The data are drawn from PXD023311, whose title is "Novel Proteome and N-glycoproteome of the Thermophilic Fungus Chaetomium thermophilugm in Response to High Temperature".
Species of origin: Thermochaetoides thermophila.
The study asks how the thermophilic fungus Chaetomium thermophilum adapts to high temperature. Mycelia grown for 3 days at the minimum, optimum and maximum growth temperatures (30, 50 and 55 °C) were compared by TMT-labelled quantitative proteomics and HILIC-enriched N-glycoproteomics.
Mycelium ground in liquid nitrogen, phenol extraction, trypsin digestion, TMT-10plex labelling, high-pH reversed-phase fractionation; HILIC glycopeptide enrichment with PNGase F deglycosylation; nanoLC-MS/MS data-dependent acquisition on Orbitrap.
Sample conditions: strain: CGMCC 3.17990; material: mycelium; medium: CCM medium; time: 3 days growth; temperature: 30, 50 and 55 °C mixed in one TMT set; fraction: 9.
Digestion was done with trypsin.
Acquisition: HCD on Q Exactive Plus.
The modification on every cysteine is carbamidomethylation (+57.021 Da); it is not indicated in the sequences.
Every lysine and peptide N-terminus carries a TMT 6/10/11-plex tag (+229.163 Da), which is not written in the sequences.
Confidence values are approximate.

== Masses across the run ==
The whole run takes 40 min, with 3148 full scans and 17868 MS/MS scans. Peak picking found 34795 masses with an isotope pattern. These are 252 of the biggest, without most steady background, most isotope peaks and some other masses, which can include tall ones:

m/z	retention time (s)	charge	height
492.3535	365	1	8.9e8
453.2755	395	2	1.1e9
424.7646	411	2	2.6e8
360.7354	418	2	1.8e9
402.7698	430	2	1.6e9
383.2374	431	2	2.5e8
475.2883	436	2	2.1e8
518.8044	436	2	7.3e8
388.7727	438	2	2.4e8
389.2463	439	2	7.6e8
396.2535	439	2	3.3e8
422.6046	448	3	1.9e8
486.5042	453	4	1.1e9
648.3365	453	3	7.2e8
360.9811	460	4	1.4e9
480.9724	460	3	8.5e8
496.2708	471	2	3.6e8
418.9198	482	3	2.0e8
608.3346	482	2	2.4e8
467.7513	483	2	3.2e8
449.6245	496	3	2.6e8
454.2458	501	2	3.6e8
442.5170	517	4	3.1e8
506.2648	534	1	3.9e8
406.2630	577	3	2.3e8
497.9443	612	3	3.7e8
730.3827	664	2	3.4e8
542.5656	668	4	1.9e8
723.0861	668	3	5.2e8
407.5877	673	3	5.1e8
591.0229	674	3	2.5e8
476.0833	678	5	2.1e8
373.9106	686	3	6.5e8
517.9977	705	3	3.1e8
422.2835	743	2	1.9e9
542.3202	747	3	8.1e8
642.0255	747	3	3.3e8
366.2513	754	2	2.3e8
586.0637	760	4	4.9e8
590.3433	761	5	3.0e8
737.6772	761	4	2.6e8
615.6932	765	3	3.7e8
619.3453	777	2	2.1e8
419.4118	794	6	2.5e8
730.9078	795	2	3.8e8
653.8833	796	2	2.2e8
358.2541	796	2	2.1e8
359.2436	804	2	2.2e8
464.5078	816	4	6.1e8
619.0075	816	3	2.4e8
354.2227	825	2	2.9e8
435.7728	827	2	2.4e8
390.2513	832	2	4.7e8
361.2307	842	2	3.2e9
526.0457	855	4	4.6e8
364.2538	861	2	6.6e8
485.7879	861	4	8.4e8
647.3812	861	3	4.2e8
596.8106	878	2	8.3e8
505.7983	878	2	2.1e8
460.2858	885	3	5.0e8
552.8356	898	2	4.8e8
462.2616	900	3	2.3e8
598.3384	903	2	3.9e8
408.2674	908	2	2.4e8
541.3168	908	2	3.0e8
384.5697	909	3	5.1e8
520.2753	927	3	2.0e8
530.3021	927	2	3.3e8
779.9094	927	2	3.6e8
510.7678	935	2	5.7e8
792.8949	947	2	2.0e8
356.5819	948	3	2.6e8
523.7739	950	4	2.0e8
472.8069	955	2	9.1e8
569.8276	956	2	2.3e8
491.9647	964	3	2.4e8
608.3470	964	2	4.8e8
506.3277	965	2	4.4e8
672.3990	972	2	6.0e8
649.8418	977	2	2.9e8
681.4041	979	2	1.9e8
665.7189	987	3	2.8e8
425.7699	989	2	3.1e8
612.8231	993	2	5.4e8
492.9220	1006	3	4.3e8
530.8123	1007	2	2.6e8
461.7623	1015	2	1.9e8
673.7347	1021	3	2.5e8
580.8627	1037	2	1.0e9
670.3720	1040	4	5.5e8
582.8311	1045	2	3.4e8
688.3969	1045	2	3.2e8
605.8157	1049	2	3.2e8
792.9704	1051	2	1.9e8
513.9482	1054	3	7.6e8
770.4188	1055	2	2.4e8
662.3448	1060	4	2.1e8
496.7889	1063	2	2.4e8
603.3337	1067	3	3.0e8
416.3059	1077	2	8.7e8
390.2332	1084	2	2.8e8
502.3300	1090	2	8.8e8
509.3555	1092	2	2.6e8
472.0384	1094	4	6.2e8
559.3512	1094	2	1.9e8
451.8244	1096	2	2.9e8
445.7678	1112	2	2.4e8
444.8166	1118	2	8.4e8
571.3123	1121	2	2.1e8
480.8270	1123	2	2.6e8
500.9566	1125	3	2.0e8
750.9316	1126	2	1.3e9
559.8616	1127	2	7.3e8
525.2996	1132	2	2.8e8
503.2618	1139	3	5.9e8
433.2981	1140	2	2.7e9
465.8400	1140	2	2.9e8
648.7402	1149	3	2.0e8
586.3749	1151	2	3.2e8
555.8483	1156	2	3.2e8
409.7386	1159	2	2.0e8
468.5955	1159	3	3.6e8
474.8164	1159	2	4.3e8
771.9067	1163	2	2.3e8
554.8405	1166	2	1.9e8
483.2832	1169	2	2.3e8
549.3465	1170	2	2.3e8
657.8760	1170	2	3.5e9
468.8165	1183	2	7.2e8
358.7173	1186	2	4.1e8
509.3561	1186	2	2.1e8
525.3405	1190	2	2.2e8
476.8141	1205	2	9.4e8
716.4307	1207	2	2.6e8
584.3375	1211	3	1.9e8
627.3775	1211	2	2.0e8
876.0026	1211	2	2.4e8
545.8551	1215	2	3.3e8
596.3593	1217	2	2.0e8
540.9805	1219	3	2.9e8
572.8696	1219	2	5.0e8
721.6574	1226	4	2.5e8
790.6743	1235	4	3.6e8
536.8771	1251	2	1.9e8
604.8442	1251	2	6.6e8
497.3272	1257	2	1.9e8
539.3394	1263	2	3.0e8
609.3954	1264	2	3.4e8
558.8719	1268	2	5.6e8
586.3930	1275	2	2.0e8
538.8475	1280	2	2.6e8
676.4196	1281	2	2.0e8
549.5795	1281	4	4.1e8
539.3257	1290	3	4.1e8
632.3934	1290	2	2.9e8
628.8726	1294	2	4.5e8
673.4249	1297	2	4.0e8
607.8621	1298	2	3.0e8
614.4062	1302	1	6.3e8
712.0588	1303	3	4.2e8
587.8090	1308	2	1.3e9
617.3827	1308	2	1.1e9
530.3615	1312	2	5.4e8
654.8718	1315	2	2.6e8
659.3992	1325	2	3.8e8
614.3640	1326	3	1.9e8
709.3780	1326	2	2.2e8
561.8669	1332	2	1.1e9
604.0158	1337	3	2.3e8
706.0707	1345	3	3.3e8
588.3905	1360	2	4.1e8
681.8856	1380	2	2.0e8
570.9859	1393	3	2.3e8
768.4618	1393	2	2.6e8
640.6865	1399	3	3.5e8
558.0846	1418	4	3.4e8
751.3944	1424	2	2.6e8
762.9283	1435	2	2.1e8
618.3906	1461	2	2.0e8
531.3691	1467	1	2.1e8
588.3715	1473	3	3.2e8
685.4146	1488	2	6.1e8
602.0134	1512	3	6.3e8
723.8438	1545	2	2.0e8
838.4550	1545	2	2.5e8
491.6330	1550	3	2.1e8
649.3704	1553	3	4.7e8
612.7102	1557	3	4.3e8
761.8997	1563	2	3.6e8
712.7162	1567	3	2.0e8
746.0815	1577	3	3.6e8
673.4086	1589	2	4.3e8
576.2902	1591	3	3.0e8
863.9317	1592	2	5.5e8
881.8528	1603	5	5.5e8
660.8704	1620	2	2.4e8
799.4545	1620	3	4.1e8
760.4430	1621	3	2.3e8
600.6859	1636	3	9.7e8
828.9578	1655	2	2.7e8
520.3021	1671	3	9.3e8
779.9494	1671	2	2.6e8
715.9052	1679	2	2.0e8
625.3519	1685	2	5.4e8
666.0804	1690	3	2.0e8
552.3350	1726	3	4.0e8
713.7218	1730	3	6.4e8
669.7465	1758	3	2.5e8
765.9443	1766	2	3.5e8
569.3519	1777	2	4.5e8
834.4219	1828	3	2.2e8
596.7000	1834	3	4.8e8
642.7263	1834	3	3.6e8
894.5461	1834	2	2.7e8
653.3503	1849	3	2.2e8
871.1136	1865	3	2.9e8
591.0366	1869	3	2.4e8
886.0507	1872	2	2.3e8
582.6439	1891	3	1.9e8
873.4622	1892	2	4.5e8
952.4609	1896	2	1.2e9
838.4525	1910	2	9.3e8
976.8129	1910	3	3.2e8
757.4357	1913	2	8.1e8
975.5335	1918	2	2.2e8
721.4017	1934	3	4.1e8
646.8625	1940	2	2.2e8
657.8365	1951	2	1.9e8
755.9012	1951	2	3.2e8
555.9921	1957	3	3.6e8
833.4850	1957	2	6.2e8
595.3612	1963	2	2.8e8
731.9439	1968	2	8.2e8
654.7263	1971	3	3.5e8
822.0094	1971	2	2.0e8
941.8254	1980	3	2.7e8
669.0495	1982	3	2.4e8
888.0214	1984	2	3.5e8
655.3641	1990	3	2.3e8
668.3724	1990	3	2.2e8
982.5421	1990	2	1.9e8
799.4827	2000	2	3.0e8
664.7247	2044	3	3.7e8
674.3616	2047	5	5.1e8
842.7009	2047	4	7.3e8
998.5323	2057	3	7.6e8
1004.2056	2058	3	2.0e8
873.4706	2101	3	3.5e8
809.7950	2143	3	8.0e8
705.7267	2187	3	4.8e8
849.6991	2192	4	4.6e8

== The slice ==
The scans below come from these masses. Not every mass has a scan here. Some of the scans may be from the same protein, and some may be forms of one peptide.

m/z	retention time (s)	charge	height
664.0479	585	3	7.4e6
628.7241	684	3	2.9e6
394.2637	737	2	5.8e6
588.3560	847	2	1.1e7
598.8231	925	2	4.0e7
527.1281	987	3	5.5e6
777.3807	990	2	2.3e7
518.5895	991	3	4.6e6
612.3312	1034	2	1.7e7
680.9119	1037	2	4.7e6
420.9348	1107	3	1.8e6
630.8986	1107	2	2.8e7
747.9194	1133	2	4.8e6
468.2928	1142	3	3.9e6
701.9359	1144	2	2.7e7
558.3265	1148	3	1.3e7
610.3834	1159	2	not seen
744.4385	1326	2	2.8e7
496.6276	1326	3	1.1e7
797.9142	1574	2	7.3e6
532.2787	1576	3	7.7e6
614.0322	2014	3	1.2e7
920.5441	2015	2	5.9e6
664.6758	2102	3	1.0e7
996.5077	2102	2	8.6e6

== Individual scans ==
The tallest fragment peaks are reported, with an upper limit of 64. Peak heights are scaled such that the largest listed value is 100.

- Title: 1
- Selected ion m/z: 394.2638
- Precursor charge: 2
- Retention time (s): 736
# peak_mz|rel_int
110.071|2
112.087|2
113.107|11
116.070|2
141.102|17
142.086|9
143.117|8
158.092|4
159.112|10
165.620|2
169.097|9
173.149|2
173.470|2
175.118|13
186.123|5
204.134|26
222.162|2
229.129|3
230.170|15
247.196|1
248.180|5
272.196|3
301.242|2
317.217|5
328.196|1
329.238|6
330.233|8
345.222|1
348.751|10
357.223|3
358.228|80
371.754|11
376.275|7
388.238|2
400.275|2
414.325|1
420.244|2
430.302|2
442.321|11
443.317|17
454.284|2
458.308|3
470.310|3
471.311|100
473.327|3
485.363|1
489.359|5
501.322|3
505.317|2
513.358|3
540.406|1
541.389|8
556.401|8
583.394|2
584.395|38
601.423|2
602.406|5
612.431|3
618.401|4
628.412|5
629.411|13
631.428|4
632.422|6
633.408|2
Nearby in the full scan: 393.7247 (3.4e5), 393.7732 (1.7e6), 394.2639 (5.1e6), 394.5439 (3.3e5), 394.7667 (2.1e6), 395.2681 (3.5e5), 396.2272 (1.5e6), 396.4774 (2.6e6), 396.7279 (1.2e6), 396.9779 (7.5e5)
Peak annotations: none made
Peptide call: unassigned

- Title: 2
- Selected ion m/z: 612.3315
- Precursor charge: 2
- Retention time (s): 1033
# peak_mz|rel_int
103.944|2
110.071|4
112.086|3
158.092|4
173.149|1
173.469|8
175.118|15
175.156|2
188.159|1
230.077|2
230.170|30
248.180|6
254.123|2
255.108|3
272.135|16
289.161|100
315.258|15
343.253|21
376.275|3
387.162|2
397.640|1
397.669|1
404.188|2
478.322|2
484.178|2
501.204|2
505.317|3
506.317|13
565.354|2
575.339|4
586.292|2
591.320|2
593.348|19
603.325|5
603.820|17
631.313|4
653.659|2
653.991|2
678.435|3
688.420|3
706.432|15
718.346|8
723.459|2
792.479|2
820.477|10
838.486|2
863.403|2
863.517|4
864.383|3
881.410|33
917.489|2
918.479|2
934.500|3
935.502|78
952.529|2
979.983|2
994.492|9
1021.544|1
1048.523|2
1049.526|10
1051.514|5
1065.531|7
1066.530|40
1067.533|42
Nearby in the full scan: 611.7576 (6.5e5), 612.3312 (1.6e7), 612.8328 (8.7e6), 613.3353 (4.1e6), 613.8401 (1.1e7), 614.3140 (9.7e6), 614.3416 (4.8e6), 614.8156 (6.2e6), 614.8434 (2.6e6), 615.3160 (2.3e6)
Peak annotations: y1 (175.118), y2 (289.161), y3 (404.188), y5 (631.313), y6 (718.346), y7 (881.410), b1 (343.253), b2 (506.317), b3 (593.348), b4 (706.432), b5 (820.477), b6 (935.502), y1-NH3 (158.092), y2-NH3 (272.135), y3-NH3 (387.162), y4-NH3 (501.204), y7-H2O (863.403), y7-NH3 (864.383), b3-H2O (575.339), b4-H2O (688.420), b6-H2O (917.489), b6-NH3 (918.479), a1 (315.258), a2 (478.322), a3 (565.354), a4 (678.435), a5 (792.479), parent-H2O^2 (603.325), parent-NH3^2 (603.820), int. ND (230.077), imm. R-NH3 (112.086), tag ion (230.170)
Peptide call: IYSLNDNR
Est. probability: 0.99

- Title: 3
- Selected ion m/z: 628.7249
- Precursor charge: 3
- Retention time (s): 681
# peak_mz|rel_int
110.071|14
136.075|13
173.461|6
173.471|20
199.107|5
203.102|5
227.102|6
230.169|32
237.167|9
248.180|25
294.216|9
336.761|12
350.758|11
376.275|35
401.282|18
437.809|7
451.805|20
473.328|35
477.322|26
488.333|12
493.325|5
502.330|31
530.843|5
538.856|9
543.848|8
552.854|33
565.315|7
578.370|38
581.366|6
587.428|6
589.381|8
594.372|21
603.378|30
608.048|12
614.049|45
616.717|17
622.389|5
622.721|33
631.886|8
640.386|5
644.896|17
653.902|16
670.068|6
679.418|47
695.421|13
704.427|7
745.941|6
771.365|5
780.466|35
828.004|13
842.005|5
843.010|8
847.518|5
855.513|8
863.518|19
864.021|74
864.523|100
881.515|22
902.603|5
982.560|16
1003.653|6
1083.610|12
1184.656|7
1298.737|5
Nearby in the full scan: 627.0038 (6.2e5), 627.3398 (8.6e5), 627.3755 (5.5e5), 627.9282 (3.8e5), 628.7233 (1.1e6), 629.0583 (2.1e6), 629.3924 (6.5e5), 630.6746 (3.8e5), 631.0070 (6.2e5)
Peak annotations: y1 (376.275), y2 (477.322), y3 (578.370), y4 (679.418), y5 (780.466), y6 (881.515), y7 (982.560), y8 (1083.610), y9 (1184.656), b1 (587.428), b1^2 (294.216), b2^2 (350.758), b3^2 (401.282), b4 (902.603), b4^2 (451.805), b5 (1003.653), b5^2 (502.330), b6^2 (552.854), b7^2 (603.378), b8^2 (653.902), b9^2 (704.427), b5-H2O^2 (493.325), b6-H2O^2 (543.848), b7-H2O^2 (594.372), b8-H2O^2 (644.896), b9-H2O^2 (695.421), b10-H2O^2 (745.941), parent-H2O^3 (622.721), int. TT (203.102), tag ion (230.169)
Peptide call: KITTTTTTTTK
Est. probability: 0.99

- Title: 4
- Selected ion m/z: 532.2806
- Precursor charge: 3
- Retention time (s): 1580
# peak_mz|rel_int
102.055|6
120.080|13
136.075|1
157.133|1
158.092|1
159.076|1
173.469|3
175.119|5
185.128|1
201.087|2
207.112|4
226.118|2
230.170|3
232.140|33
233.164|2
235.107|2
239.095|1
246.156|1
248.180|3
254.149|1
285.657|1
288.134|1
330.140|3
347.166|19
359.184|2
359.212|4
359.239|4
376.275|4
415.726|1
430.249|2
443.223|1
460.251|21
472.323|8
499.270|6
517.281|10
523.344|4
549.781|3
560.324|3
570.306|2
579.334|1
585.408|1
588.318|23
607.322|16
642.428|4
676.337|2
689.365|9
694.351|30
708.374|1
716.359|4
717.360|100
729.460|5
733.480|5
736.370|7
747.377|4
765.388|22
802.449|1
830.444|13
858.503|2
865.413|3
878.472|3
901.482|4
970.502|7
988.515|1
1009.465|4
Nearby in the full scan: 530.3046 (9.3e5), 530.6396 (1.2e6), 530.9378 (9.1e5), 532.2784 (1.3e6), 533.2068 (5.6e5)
Peak annotations: y1 (175.119), y2 (232.140), y3 (347.166), y4 (460.251), y5 (607.322), y6 (694.351), y7 (765.388), y8 (878.472), b1 (359.212), b2 (430.249), b3 (517.281), b4 (588.318), b5 (717.360), b6 (830.444), b7 (901.482), b8 (988.515), y1-NH3 (158.092), y3-NH3 (330.140), y4-NH3 (443.223), y6-H2O (676.337), y7-H2O (747.377), b3-H2O (499.270), b4-H2O (570.306), b8-H2O (970.502), a4 (560.324), a5 (689.365), a6 (802.449), int. IA-CO (157.133), int. AS (159.076), int. IA (185.128), int. AE (201.087), int. SF-CO (207.112), int. SF (235.107), imm. E (102.055), imm. F (120.080), tag ion (230.170)
Peptide call: EASAEIASFIN[Deamidated]GR
Est. probability: 0.99

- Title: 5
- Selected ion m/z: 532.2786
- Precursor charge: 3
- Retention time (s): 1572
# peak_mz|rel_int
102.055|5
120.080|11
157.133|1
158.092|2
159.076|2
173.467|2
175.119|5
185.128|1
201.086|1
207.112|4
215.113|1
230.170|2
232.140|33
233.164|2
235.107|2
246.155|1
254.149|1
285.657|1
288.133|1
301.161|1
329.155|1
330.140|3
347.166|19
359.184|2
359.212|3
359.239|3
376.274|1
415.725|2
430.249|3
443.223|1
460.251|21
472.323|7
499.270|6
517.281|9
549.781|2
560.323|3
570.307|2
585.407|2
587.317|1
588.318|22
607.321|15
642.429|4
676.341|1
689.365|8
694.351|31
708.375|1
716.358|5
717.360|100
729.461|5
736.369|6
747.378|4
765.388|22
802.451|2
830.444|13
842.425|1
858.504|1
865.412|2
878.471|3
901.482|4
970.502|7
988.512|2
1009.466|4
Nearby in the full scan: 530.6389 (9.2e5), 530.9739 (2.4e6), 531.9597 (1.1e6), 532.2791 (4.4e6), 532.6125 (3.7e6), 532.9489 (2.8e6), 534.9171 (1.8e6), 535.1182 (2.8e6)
Same precursor as scan 4 and at about the same time. Shared peaks include that scan's y1, y2, y3, y4, y5, y6, y7 and y8.
Peak annotations: y1 (175.119), y2 (232.140), y3 (347.166), y4 (460.251), y5 (607.321), y6 (694.351), y7 (765.388), y8 (878.471), b1 (359.212), b2 (430.249), b3 (517.281), b4 (588.318), b5 (717.360), b6 (830.444), b7 (901.482), b8 (988.512), y1-NH3 (158.092), y2-NH3 (215.113), y3-H2O (329.155), y3-NH3 (330.140), y4-NH3 (443.223), y6-H2O (676.341), y7-H2O (747.378), b3-H2O (499.270), b4-H2O (570.307), b8-H2O (970.502), a4 (560.323), a5 (689.365), a6 (802.451), int. IA-CO (157.133), int. AS (159.076), int. IA (185.128), int. AE (201.086), int. SF-CO (207.112), int. SF (235.107), imm. E (102.055), imm. F (120.080), tag ion (230.170)
Peptide call: EASAEIASFIN[Deamidated]GR
Est. probability: 0.99

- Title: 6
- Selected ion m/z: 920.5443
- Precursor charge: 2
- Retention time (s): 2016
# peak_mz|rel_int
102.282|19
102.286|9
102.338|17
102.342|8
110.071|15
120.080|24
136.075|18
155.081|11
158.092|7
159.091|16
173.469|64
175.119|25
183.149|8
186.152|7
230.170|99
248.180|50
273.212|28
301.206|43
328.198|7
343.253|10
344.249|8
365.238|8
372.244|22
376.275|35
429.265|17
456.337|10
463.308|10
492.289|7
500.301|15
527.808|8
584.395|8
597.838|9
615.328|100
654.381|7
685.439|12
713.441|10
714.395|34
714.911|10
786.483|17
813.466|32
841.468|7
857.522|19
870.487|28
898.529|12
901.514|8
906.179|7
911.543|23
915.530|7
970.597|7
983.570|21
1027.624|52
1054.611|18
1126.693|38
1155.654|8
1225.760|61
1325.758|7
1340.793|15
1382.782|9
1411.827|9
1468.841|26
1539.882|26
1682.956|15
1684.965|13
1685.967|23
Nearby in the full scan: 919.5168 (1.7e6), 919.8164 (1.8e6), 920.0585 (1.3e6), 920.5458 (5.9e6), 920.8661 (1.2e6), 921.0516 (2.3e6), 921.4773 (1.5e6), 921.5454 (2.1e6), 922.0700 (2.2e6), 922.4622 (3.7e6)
Peak annotations: y1 (175.119), y7 (685.439), y8 (786.483), y9 (857.522), y10 (970.597), y11 (1027.624), y12 (1126.693), y13 (1225.760), y14 (1340.793), y15 (1411.827), y16 (1468.841), y17 (1539.882), b1 (301.206), b2 (372.244), b3 (429.265), b4 (500.301), b5 (615.328), b6 (714.395), b7 (813.466), b8 (870.487), b9 (983.570), b10 (1054.611), b11 (1155.654), b13 (1325.758), b14 (1382.782), y1-NH3 (158.092), y3-NH3 (328.198), a1 (273.212), a2 (344.249), parent-H2O^2 (911.543), tag ion (230.170)
Peptide call: AAGADVVGLATGLGILGR
Est. probability: 0.99

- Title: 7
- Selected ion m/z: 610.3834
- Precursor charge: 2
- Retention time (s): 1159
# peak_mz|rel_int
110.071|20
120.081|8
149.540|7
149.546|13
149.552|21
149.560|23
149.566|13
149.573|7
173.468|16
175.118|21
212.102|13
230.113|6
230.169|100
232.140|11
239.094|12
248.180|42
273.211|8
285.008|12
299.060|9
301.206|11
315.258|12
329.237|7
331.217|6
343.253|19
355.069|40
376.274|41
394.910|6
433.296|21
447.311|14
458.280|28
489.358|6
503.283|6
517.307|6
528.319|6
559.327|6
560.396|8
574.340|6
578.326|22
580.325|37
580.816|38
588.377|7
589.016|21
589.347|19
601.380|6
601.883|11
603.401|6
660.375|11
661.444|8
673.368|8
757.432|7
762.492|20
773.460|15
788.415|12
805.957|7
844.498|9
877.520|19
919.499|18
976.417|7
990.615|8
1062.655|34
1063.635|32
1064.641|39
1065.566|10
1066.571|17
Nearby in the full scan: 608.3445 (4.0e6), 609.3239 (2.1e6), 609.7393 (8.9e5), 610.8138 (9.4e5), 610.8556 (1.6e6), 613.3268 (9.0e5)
Peak annotations: y1 (376.274), y2 (447.311), y3 (560.396), y4 (661.444), y5 (762.492), y6 (877.520), b1 (343.253), b2 (458.280), b3 (559.327), b4 (660.375), b5 (773.460), b6 (844.498), a1 (315.258), parent-H2O^2 (601.380), tag ion (230.169)
Peptide call: LDTTLAK
Est. probability: 0.99

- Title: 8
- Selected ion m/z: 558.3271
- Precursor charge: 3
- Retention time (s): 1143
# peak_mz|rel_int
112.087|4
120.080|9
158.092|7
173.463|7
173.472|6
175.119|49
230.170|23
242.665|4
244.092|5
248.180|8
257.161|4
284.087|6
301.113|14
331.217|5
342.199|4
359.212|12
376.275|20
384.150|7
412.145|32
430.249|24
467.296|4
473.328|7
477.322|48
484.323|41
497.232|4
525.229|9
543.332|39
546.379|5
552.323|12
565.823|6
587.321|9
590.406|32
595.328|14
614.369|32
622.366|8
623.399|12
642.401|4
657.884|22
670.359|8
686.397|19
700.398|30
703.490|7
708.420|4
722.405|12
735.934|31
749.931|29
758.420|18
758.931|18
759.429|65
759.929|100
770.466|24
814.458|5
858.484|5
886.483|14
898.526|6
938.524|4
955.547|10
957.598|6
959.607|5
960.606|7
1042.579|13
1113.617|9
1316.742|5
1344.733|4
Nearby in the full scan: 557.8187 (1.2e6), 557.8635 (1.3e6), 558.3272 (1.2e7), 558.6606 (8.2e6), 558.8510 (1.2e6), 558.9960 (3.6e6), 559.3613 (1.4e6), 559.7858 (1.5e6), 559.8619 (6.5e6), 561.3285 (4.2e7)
Peak annotations: y1 (175.119), y4 (484.323), y4^2 (242.665), y10^2 (565.823), y11^2 (622.366), y12^2 (657.884), b1 (359.212), b2 (430.249), b3 (543.332), b4 (614.369), b6 (758.420), b7 (886.483), b9^2 (595.328), b11^2 (700.398), b12^2 (749.931), y1-NH3 (158.092), y2-NH3 (257.161), y4-NH3 (467.296), y5-NH3 (623.399), y6-NH3 (770.466), y7-NH3 (898.526), y8-NH3 (955.547), y9-NH3 (1042.579), y10-NH3 (1113.617), a1 (331.217), a7 (858.484), parent-H2O^3 (552.323), imm. R-NH3 (112.087), imm. F (120.080), tag ion (230.170)
Peptide call: EALASGQFRPLVR
Est. probability: 0.99

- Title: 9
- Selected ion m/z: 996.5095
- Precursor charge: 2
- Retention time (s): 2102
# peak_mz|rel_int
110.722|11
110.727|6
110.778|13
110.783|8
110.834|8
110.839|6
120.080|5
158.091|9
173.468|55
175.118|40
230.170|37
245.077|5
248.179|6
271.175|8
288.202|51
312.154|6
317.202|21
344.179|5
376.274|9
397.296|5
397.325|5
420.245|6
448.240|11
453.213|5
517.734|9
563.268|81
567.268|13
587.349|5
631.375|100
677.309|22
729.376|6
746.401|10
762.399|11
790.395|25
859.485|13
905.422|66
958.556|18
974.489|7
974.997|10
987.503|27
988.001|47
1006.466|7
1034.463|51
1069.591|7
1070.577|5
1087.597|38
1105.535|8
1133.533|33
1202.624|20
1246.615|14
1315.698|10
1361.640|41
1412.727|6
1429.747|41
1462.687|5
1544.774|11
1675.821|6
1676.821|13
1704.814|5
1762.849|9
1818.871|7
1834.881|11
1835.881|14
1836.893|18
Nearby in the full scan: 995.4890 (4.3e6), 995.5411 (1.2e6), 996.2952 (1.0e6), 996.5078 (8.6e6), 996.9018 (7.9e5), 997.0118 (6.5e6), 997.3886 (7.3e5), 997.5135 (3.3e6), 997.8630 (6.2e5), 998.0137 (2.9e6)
Peak annotations: y1 (175.118), y2 (288.202), y5 (631.375), y6 (746.401), y7 (859.485), y8 (958.556), y9 (1087.597), y10 (1202.624), y11 (1315.698), y12 (1429.747), y13 (1544.774), y14 (1675.821), b1 (317.202), b2 (448.240), b3 (563.268), b4 (677.309), b5 (790.395), b6 (905.422), b7 (1034.463), b8 (1133.533), b9 (1246.615), b10 (1361.640), b11 (1462.687), b13 (1704.814), y1-NH3 (158.091), y2-NH3 (271.175), y6-NH3 (729.376), y9-H2O (1069.591), y9-NH3 (1070.577), y12-NH3 (1412.727), a2 (420.245), a5 (762.399), a7 (1006.466), a8 (1105.535), a13 (1676.821), parent-H2O^2 (987.503), parent-NH3^2 (988.001), int. DE (245.077), int. TLE (344.179), tag ion (230.170)
Peptide call: SMDNLDEVLDTLELR
Est. probability: 0.99

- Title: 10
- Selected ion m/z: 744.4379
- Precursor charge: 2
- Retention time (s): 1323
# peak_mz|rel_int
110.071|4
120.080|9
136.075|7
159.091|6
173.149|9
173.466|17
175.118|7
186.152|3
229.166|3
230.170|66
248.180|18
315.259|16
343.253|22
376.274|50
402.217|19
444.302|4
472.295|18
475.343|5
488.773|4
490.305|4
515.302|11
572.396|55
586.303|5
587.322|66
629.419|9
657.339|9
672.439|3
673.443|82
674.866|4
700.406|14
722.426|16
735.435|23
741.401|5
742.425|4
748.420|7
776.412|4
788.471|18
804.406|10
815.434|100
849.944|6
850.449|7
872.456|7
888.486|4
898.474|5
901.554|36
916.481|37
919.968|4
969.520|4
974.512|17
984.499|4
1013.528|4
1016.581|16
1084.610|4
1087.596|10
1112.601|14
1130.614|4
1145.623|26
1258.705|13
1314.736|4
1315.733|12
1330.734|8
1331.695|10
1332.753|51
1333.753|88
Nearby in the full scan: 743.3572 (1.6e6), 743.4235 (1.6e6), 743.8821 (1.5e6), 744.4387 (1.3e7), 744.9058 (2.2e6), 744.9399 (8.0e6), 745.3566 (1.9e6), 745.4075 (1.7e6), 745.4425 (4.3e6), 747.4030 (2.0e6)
Peak annotations: y1 (376.274), y2 (475.343), y3 (572.396), y4 (673.443), y5 (788.471), y6 (901.554), y7 (1016.581), y8 (1145.623), b1 (343.253), b2 (472.295), b3 (587.322), b4 (700.406), b5 (815.434), b6 (916.481), b7 (1013.528), b8 (1112.601), b6-H2O (898.474), a1 (315.259), a2 (444.302), a6 (888.486), a8 (1084.610), parent-H2O^2 (735.435), tag ion (230.170)
Peptide call: IEDLDTPVK
Est. probability: 0.99

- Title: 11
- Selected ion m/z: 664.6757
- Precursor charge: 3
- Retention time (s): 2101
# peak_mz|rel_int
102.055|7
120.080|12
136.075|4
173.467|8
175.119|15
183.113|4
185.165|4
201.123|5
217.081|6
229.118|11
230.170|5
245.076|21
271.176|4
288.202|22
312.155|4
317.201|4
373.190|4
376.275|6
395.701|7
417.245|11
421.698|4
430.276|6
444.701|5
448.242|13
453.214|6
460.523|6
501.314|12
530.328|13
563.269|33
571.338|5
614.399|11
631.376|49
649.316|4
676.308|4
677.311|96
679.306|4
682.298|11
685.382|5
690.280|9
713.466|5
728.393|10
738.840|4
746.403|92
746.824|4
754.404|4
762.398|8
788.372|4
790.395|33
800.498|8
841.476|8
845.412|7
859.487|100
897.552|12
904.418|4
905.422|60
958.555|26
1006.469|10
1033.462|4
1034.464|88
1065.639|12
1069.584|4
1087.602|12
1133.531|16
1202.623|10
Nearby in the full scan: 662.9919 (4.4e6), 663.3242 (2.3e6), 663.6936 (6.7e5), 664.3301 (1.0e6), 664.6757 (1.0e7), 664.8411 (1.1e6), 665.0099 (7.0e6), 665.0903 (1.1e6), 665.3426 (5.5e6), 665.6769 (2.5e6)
Same neutral mass as scan 9, in a different charge state and at about the same time. Recurring here: scan 9's y1, y2, y5, y6, y7, y8, y9 and y10.
Peak annotations: y1 (175.119), y2 (288.202), y3 (417.245), y4 (530.328), y5 (631.376), y6 (746.403), y7 (859.487), y8 (958.555), y9 (1087.602), y10 (1202.623), b1 (317.201), b2 (448.242), b3 (563.269), b4 (677.311), b5 (790.395), b6 (905.422), b7 (1034.464), b8 (1133.531), y2-NH3 (271.176), y6-H2O (728.393), y7-H2O (841.476), y9-H2O (1069.584), a4 (649.316), a5 (762.398), a7 (1006.469), int. LD-CO (201.123), int. DT (217.081), int. LD (229.118), int. DE (245.076), imm. E (102.055), tag ion (230.170)
Peptide call: SMDNLDEVLDTLELR
Est. probability: 0.99

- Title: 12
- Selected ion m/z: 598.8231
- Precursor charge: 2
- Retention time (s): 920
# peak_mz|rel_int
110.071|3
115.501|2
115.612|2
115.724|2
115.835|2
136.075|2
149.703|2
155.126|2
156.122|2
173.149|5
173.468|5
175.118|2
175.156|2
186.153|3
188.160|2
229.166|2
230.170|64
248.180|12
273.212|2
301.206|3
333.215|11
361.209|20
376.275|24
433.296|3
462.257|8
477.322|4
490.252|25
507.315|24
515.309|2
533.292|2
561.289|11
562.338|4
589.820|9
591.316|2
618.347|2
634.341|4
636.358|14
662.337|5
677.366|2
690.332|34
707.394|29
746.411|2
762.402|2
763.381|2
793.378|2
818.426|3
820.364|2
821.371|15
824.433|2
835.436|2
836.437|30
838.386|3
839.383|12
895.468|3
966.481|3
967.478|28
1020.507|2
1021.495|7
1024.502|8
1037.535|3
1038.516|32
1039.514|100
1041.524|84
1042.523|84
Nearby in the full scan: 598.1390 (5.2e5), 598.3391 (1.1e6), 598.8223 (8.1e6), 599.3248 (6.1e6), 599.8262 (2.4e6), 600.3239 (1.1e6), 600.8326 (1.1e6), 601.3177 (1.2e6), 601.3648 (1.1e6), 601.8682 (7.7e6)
Peak annotations: none made
Peptide call: unidentified
A peptide near this m/z would explain some peaks: AAFDEGK, charge 2, m/z 598.34; its peaks: y1 (376.275), y2 (433.296), y3 (562.338), b4 (634.341), y4 (677.366), b5 (763.381), y5 (824.433), y6 (895.468)

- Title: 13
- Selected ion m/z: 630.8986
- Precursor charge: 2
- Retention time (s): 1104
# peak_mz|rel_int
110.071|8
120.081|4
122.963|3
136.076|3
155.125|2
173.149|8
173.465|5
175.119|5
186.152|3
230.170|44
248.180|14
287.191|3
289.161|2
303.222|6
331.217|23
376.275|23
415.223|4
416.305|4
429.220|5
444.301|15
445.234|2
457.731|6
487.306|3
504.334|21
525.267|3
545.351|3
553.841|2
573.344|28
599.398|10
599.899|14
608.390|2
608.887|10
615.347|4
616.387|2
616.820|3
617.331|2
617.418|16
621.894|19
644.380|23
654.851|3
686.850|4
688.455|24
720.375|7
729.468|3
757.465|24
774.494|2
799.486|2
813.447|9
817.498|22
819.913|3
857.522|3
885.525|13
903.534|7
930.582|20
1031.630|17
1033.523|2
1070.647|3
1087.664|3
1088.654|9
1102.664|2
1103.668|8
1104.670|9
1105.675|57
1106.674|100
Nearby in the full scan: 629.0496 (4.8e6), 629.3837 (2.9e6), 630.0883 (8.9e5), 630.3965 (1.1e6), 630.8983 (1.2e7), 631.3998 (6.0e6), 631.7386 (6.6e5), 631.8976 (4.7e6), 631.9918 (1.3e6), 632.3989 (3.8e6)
Peak annotations: y1 (376.275), y2 (504.334), y3 (617.418), y4 (688.455), y5 (817.498), y6 (930.582), b1 (331.217), b2 (444.301), b3 (573.344), b4 (644.380), b5 (757.465), b6 (885.525), y2-NH3 (487.306), y5-H2O (799.486), a1 (303.222), a2 (416.305), a3 (545.351), a4 (616.387), a5 (729.468), a6 (857.522), parent-H2O^2 (621.894), tag ion (230.170)
Peptide call: TIEALQK
Est. probability: 0.99

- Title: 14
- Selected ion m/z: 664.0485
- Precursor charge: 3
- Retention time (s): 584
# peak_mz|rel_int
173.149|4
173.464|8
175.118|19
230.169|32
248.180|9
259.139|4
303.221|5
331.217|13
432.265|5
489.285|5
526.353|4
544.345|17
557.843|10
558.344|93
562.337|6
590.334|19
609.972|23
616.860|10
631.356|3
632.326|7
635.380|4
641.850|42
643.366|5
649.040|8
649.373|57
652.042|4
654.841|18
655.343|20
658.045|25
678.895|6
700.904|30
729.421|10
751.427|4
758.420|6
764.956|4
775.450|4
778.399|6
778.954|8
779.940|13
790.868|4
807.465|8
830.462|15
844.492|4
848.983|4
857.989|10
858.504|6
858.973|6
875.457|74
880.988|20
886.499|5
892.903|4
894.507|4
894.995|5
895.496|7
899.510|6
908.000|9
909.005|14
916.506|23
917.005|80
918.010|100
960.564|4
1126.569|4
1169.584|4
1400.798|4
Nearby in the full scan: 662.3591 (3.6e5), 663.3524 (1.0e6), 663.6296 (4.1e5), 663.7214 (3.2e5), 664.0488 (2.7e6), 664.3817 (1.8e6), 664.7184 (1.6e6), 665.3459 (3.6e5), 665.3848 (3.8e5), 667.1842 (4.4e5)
Peak annotations: y1 (175.118), y8 (778.399), y9 (875.457), y10^2 (616.860), y12 (1400.798), y12^2 (700.904), y13^2 (751.427), y14^2 (779.940), y15^2 (830.462), b1 (331.217), b2 (432.265), b3 (489.285), b4 (590.334), b6 (758.420), b7^2 (558.344), b9^2 (635.380), b10^2 (678.895), b11^2 (729.421), b12^2 (778.954), b13^2 (807.465), b14^2 (857.989), y2-NH3 (259.139), b14-H2O^2 (848.983), b15-H2O^2 (899.510), a1 (303.221), a4 (562.337), parent-H2O^3 (658.045), int. PAK (526.353), tag ion (230.169)
Peptide call: TTGTPAKPGSTVGTTR
Est. probability: 0.99

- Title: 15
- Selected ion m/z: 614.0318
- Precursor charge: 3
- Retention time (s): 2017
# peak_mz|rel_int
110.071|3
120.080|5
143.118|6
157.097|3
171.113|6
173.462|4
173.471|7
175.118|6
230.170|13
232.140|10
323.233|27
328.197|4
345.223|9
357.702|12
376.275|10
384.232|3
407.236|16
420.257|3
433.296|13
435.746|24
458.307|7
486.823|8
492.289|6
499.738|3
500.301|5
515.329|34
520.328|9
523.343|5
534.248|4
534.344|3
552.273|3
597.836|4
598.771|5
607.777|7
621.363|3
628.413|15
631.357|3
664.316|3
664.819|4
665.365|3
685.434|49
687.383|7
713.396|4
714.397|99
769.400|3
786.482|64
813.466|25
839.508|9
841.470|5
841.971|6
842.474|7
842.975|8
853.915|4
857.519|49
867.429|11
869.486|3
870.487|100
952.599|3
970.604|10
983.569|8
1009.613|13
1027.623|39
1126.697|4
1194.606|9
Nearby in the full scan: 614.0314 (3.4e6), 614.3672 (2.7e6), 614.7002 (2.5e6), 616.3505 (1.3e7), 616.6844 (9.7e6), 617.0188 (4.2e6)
The same neutral mass as scan 6, in a different charge state and at about the same time. The peaks in common include that scan's b9, y1, y7, y8, y9, y10, y11 and y12.
Peak annotations: y1 (175.118), y2 (232.140), y3 (345.223), y4 (458.307), y5 (515.329), y6 (628.413), y7 (685.434), y8 (786.482), y9 (857.519), y10 (970.604), y11 (1027.623), y12 (1126.697), b4 (500.301), b6 (714.397), b7 (813.466), b8 (870.487), b9 (983.569), y3-NH3 (328.197), y9-H2O (839.508), y9-H2O^2 (420.257), y10-H2O (952.599), y11-H2O (1009.613), int. GL-CO (143.118), int. VG (157.097), int. GL (171.113), tag ion (230.170)
Peptide call: AAGADVVGLATGLGILGR
Est. probability: 0.99

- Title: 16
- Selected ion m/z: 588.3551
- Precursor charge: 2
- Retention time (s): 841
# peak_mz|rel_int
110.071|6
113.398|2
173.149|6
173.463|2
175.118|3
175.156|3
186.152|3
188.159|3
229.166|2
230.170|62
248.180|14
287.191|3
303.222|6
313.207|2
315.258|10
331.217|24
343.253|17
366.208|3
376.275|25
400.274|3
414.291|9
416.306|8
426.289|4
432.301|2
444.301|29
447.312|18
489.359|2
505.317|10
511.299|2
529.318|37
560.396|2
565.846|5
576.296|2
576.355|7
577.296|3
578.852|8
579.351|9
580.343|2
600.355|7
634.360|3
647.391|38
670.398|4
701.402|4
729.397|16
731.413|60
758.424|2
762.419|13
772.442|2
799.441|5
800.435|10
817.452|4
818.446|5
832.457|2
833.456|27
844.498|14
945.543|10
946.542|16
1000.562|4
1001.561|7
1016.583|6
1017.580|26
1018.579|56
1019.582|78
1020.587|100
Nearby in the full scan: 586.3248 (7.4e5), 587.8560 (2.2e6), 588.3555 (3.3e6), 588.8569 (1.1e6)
Peak annotations: y1 (376.275), y2 (447.312), y3 (576.355), y4 (647.391), y5 (762.419), y6 (833.456), b1 (343.253), b2 (414.291), b3 (529.318), b4 (600.355), b5 (729.397), b6 (800.435), a1 (315.258), a5 (701.402), a6 (772.442), parent-H2O^2 (579.351), tag ion (230.170)
Peptide call: LADAEAK
Est. probability: 0.95

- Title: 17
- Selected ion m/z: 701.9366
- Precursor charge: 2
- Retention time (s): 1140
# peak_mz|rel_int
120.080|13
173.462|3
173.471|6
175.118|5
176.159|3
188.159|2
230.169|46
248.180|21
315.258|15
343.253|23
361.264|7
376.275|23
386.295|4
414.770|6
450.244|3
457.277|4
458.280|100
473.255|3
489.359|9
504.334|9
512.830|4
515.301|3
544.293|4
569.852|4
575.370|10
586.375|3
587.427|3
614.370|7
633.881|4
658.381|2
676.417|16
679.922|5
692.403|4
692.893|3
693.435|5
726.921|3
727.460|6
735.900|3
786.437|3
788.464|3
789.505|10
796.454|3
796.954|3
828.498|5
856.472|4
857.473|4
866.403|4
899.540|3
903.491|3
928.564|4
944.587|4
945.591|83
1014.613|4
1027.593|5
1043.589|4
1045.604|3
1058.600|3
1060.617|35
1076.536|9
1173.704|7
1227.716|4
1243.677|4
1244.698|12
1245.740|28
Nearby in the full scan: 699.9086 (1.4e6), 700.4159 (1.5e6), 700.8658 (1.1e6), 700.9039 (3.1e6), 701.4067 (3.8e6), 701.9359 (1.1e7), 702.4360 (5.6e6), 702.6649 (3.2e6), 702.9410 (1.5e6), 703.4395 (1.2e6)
Peak annotations: y1 (376.275), y2 (504.334), y3 (575.370), y4 (676.417), y5 (789.505), y7 (945.591), y8 (1060.617), b1 (343.253), b2 (458.280), b3 (515.301), b4 (614.370), b5 (727.460), b6 (828.498), b7 (899.540), b8 (1027.593), y7-NH3 (928.564), y8-NH3 (1043.589), a1 (315.258), a4 (586.375), tag ion (230.169)
Peptide call: IN[Deamidated]GVITAQK
Est. probability: 0.99

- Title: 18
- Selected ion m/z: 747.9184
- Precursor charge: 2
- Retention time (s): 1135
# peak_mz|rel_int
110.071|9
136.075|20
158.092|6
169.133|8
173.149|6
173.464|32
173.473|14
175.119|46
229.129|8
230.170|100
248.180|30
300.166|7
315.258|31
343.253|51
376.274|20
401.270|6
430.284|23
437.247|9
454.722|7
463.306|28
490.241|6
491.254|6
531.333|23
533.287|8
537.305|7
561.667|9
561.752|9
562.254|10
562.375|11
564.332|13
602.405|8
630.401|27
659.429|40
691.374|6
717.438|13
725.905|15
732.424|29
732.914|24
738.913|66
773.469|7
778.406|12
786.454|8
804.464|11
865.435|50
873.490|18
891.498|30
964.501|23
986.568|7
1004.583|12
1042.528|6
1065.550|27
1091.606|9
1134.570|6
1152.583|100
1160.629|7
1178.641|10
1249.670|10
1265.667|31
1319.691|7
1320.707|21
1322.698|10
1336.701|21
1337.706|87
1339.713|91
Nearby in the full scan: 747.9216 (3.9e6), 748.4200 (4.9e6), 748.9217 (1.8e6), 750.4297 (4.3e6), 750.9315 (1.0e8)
Peak annotations: y1 (175.119), y5 (491.254), y7 (691.374), y8 (778.406), y9 (865.435), y10 (964.501), y11 (1065.550), y11^2 (533.287), y12 (1152.583), b1 (343.253), b2 (430.284), b3 (531.333), b4 (630.401), b5 (717.438), b6 (804.464), b7 (891.498), b8 (1004.583), b9 (1091.606), b10 (1178.641), b11 (1249.670), b12 (1320.707), y1-NH3 (158.092), y2-NH3 (229.129), y3-NH3 (300.166), y12-H2O (1134.570), b6-H2O (786.454), b7-H2O (873.490), b8-H2O (986.568), b10-H2O (1160.629), a1 (315.258), a4 (602.405), parent-H2O^2 (738.913), tag ion (230.170)
Peptide call: LSTVSSSISSAAR
Est. probability: 0.99

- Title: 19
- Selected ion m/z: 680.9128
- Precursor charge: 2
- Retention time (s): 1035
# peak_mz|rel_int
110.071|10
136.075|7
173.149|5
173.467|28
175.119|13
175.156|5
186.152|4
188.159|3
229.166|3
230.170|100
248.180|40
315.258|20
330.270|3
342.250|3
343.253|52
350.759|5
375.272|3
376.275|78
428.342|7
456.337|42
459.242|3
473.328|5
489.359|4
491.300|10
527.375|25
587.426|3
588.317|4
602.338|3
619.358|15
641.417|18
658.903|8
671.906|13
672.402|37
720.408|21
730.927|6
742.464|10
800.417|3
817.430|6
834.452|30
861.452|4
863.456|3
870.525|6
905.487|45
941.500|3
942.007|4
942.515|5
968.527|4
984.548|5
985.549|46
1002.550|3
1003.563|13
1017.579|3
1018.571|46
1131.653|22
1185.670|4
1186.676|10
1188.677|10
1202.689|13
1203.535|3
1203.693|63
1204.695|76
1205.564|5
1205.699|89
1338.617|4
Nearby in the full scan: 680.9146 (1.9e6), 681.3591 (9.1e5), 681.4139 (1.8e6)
Peak annotations: y1 (376.275), y2 (491.300), y3 (619.358), y4 (720.408), y5 (834.452), y6 (905.487), y7 (1018.571), b1 (343.253), b2 (456.337), b3 (527.375), b4 (641.417), b5 (742.464), b6 (870.525), b7 (985.549), y3-NH3 (602.338), y5-NH3 (817.430), b7-NH3 (968.527), a1 (315.258), a2 (428.342), parent-H2O^2 (671.906), parent-NH3^2 (672.402), tag ion (230.170)
Peptide call: LLANTQDK
Est. probability: 0.99

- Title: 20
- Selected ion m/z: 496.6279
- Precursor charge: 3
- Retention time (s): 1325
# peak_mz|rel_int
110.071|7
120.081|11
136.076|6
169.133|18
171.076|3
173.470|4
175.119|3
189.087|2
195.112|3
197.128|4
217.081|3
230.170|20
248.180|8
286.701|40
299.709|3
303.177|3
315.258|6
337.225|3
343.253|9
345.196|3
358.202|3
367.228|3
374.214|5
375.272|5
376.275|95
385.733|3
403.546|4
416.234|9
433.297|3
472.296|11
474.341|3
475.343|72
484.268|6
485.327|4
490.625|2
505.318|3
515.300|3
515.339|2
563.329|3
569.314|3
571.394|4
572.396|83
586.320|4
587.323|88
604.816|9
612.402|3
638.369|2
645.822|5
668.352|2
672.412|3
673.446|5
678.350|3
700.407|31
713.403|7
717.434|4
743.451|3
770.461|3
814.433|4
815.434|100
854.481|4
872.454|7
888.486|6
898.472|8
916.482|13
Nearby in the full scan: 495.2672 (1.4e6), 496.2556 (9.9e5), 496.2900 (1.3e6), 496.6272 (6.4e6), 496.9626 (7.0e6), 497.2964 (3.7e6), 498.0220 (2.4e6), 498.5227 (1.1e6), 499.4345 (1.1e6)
The same neutral mass as scan 10, in a different charge state and at about the same time. Shared peaks include scan 10's b3, b4, b5, b6, y1, y2, y3 and y4.
Peak annotations: y1 (376.275), y2 (475.343), y3 (572.396), y3^2 (286.701), y4 (673.446), y4^2 (337.225), b1 (343.253), b2 (472.296), b3 (587.323), b4 (700.407), b5 (815.434), b6 (916.482), y5-H2O (770.461), y5-H2O^2 (385.733), b3-H2O (569.314), b6-H2O (898.472), a1 (315.258), a4 (672.412), a6 (888.486), parent-H2O^3 (490.625), int. PV-CO (169.133), int. DT-CO (189.087), int. PV (197.128), int. DT (217.081), tag ion (230.170)
Peptide call: IEDLDTPVK
Est. probability: 0.99

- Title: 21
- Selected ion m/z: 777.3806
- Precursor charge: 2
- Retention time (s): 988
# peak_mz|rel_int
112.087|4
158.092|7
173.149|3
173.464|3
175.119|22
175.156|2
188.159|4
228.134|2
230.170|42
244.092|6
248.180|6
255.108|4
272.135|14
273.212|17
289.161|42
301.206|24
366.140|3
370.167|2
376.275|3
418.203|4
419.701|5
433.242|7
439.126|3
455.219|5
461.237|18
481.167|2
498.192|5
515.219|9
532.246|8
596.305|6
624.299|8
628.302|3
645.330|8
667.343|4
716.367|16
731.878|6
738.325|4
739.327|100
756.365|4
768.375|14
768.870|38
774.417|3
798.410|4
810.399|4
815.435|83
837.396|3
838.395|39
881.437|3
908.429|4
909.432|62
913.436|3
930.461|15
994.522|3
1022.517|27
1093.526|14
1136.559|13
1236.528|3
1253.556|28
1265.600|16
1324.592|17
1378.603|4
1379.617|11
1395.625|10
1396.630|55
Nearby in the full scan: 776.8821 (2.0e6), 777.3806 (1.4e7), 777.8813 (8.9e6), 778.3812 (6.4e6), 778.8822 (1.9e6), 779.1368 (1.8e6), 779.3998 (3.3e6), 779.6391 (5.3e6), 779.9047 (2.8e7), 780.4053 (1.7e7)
Peak annotations: y1 (175.119), y2 (289.161), y3 (418.203), y4 (532.246), y5 (645.330), y6 (716.367), y7 (815.435), y8 (930.461), y9 (1093.526), y10 (1253.556), b1 (301.206), b2 (461.237), b3 (624.299), b4 (739.327), b5 (838.395), b6 (909.432), b7 (1022.517), b8 (1136.559), b9 (1265.600), y1-NH3 (158.092), y2-NH3 (272.135), y4-NH3 (515.219), y5-NH3 (628.302), y7-NH3 (798.410), y8-NH3 (913.436), y10-NH3 (1236.528), a1 (273.212), a2 (433.242), a3 (596.305), a5 (810.399), a6 (881.437), a7 (994.522), parent-H2O^2 (768.375), parent-NH3^2 (768.870), int. LN (228.134), int. NE (244.092), int. CYD (439.126), imm. R-NH3 (112.087), tag ion (230.170)
Peptide call: ACYDVALNENR
Est. probability: 0.99

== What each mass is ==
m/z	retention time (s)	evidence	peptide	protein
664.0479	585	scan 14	TTGTPAKPGSTVGTTR	Uncharacterized protein (G0SAQ6)
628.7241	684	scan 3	KITTTTTTTTK	DUF155 domain-containing protein (G0S280)
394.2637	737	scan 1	unassigned	-
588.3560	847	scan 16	LADAEAK	Uncharacterized protein (G0SAQ6)
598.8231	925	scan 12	unassigned	-
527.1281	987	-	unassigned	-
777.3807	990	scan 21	ACYDVALNENR	Importin N-terminal domain-containing protein (G0S7M4)
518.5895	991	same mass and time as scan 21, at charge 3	ACYDVALNENR	Importin N-terminal domain-containing protein (G0S7M4)
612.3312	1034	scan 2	IYSLNDNR	Importin N-terminal domain-containing protein (G0S7M4)
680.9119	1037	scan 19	LLANTQDK	Importin N-terminal domain-containing protein (G0S7M4)
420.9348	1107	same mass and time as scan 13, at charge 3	TIEALQK	Elongation factor 3 (G0S468)
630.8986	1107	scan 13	TIEALQK	Elongation factor 3 (G0S468)
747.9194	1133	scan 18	LSTVSSSISSAAR	Uncharacterized protein (G0SAQ6)
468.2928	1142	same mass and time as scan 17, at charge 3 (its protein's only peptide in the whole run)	IN[Deamidated]GVITAQK	ATP phosphoribosyltransferase (G0SET9) (rests on one peptide)
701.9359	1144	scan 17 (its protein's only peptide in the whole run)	IN[Deamidated]GVITAQK	ATP phosphoribosyltransferase (G0SET9) (rests on one peptide)
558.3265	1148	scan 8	EALASGQFRPLVR	Elongation factor 3 (G0S468)
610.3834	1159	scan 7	LDTTLAK	DUF155 domain-containing protein (G0S280)
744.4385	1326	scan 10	IEDLDTPVK	Elongation factor 3 (G0S468)
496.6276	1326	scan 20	IEDLDTPVK	Elongation factor 3 (G0S468)
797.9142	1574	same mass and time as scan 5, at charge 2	EASAEIASFIN[Deamidated]GR	Elongation factor 3 (G0S468)
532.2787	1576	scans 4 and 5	EASAEIASFIN[Deamidated]GR	Elongation factor 3 (G0S468)
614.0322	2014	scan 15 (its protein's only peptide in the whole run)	AAGADVVGLATGLGILGR	Dihydroorotate dehydrogenase (fumarate) (G0SEC3) (rests on one peptide)
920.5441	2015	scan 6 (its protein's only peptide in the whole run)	AAGADVVGLATGLGILGR	Dihydroorotate dehydrogenase (fumarate) (G0SEC3) (rests on one peptide)
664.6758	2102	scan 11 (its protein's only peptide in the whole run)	SMDNLDEVLDTLELR	RLI1 (rests on one peptide)
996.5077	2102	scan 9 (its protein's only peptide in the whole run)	SMDNLDEVLDTLELR	RLI1 (rests on one peptide)

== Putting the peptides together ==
- Scans 2, 19 and 21: 3 peptides of Importin N-terminal domain-containing protein (CTHT_0036850, G0S7M4, Chaetomium thermophilum). These scans cover residues 8-15, 175-185 and 865-872 of its 1027 residues.
- Scans 3 and 7: 2 peptides of DUF155 domain-containing protein (CTHT_0016290, G0S280, Chaetomium thermophilum). These scans cover residues 71-81 and 248-254 of its 442 residues.
- Scans 4, 5, 8, 10, 13 and 20: 4 peptides of Elongation factor 3 (CTHT_0030910, G0S468, Chaetomium thermophilum). These scans cover residues 38-66 and 879-891 of its 1062 residues.
- Scans 14, 16 and 18: 3 peptides of Uncharacterized protein (CTHT_0043130, G0SAQ6, Chaetomium thermophilum). These scans cover residues 153-168, 328-340 and 933-939 of its 1294 residues.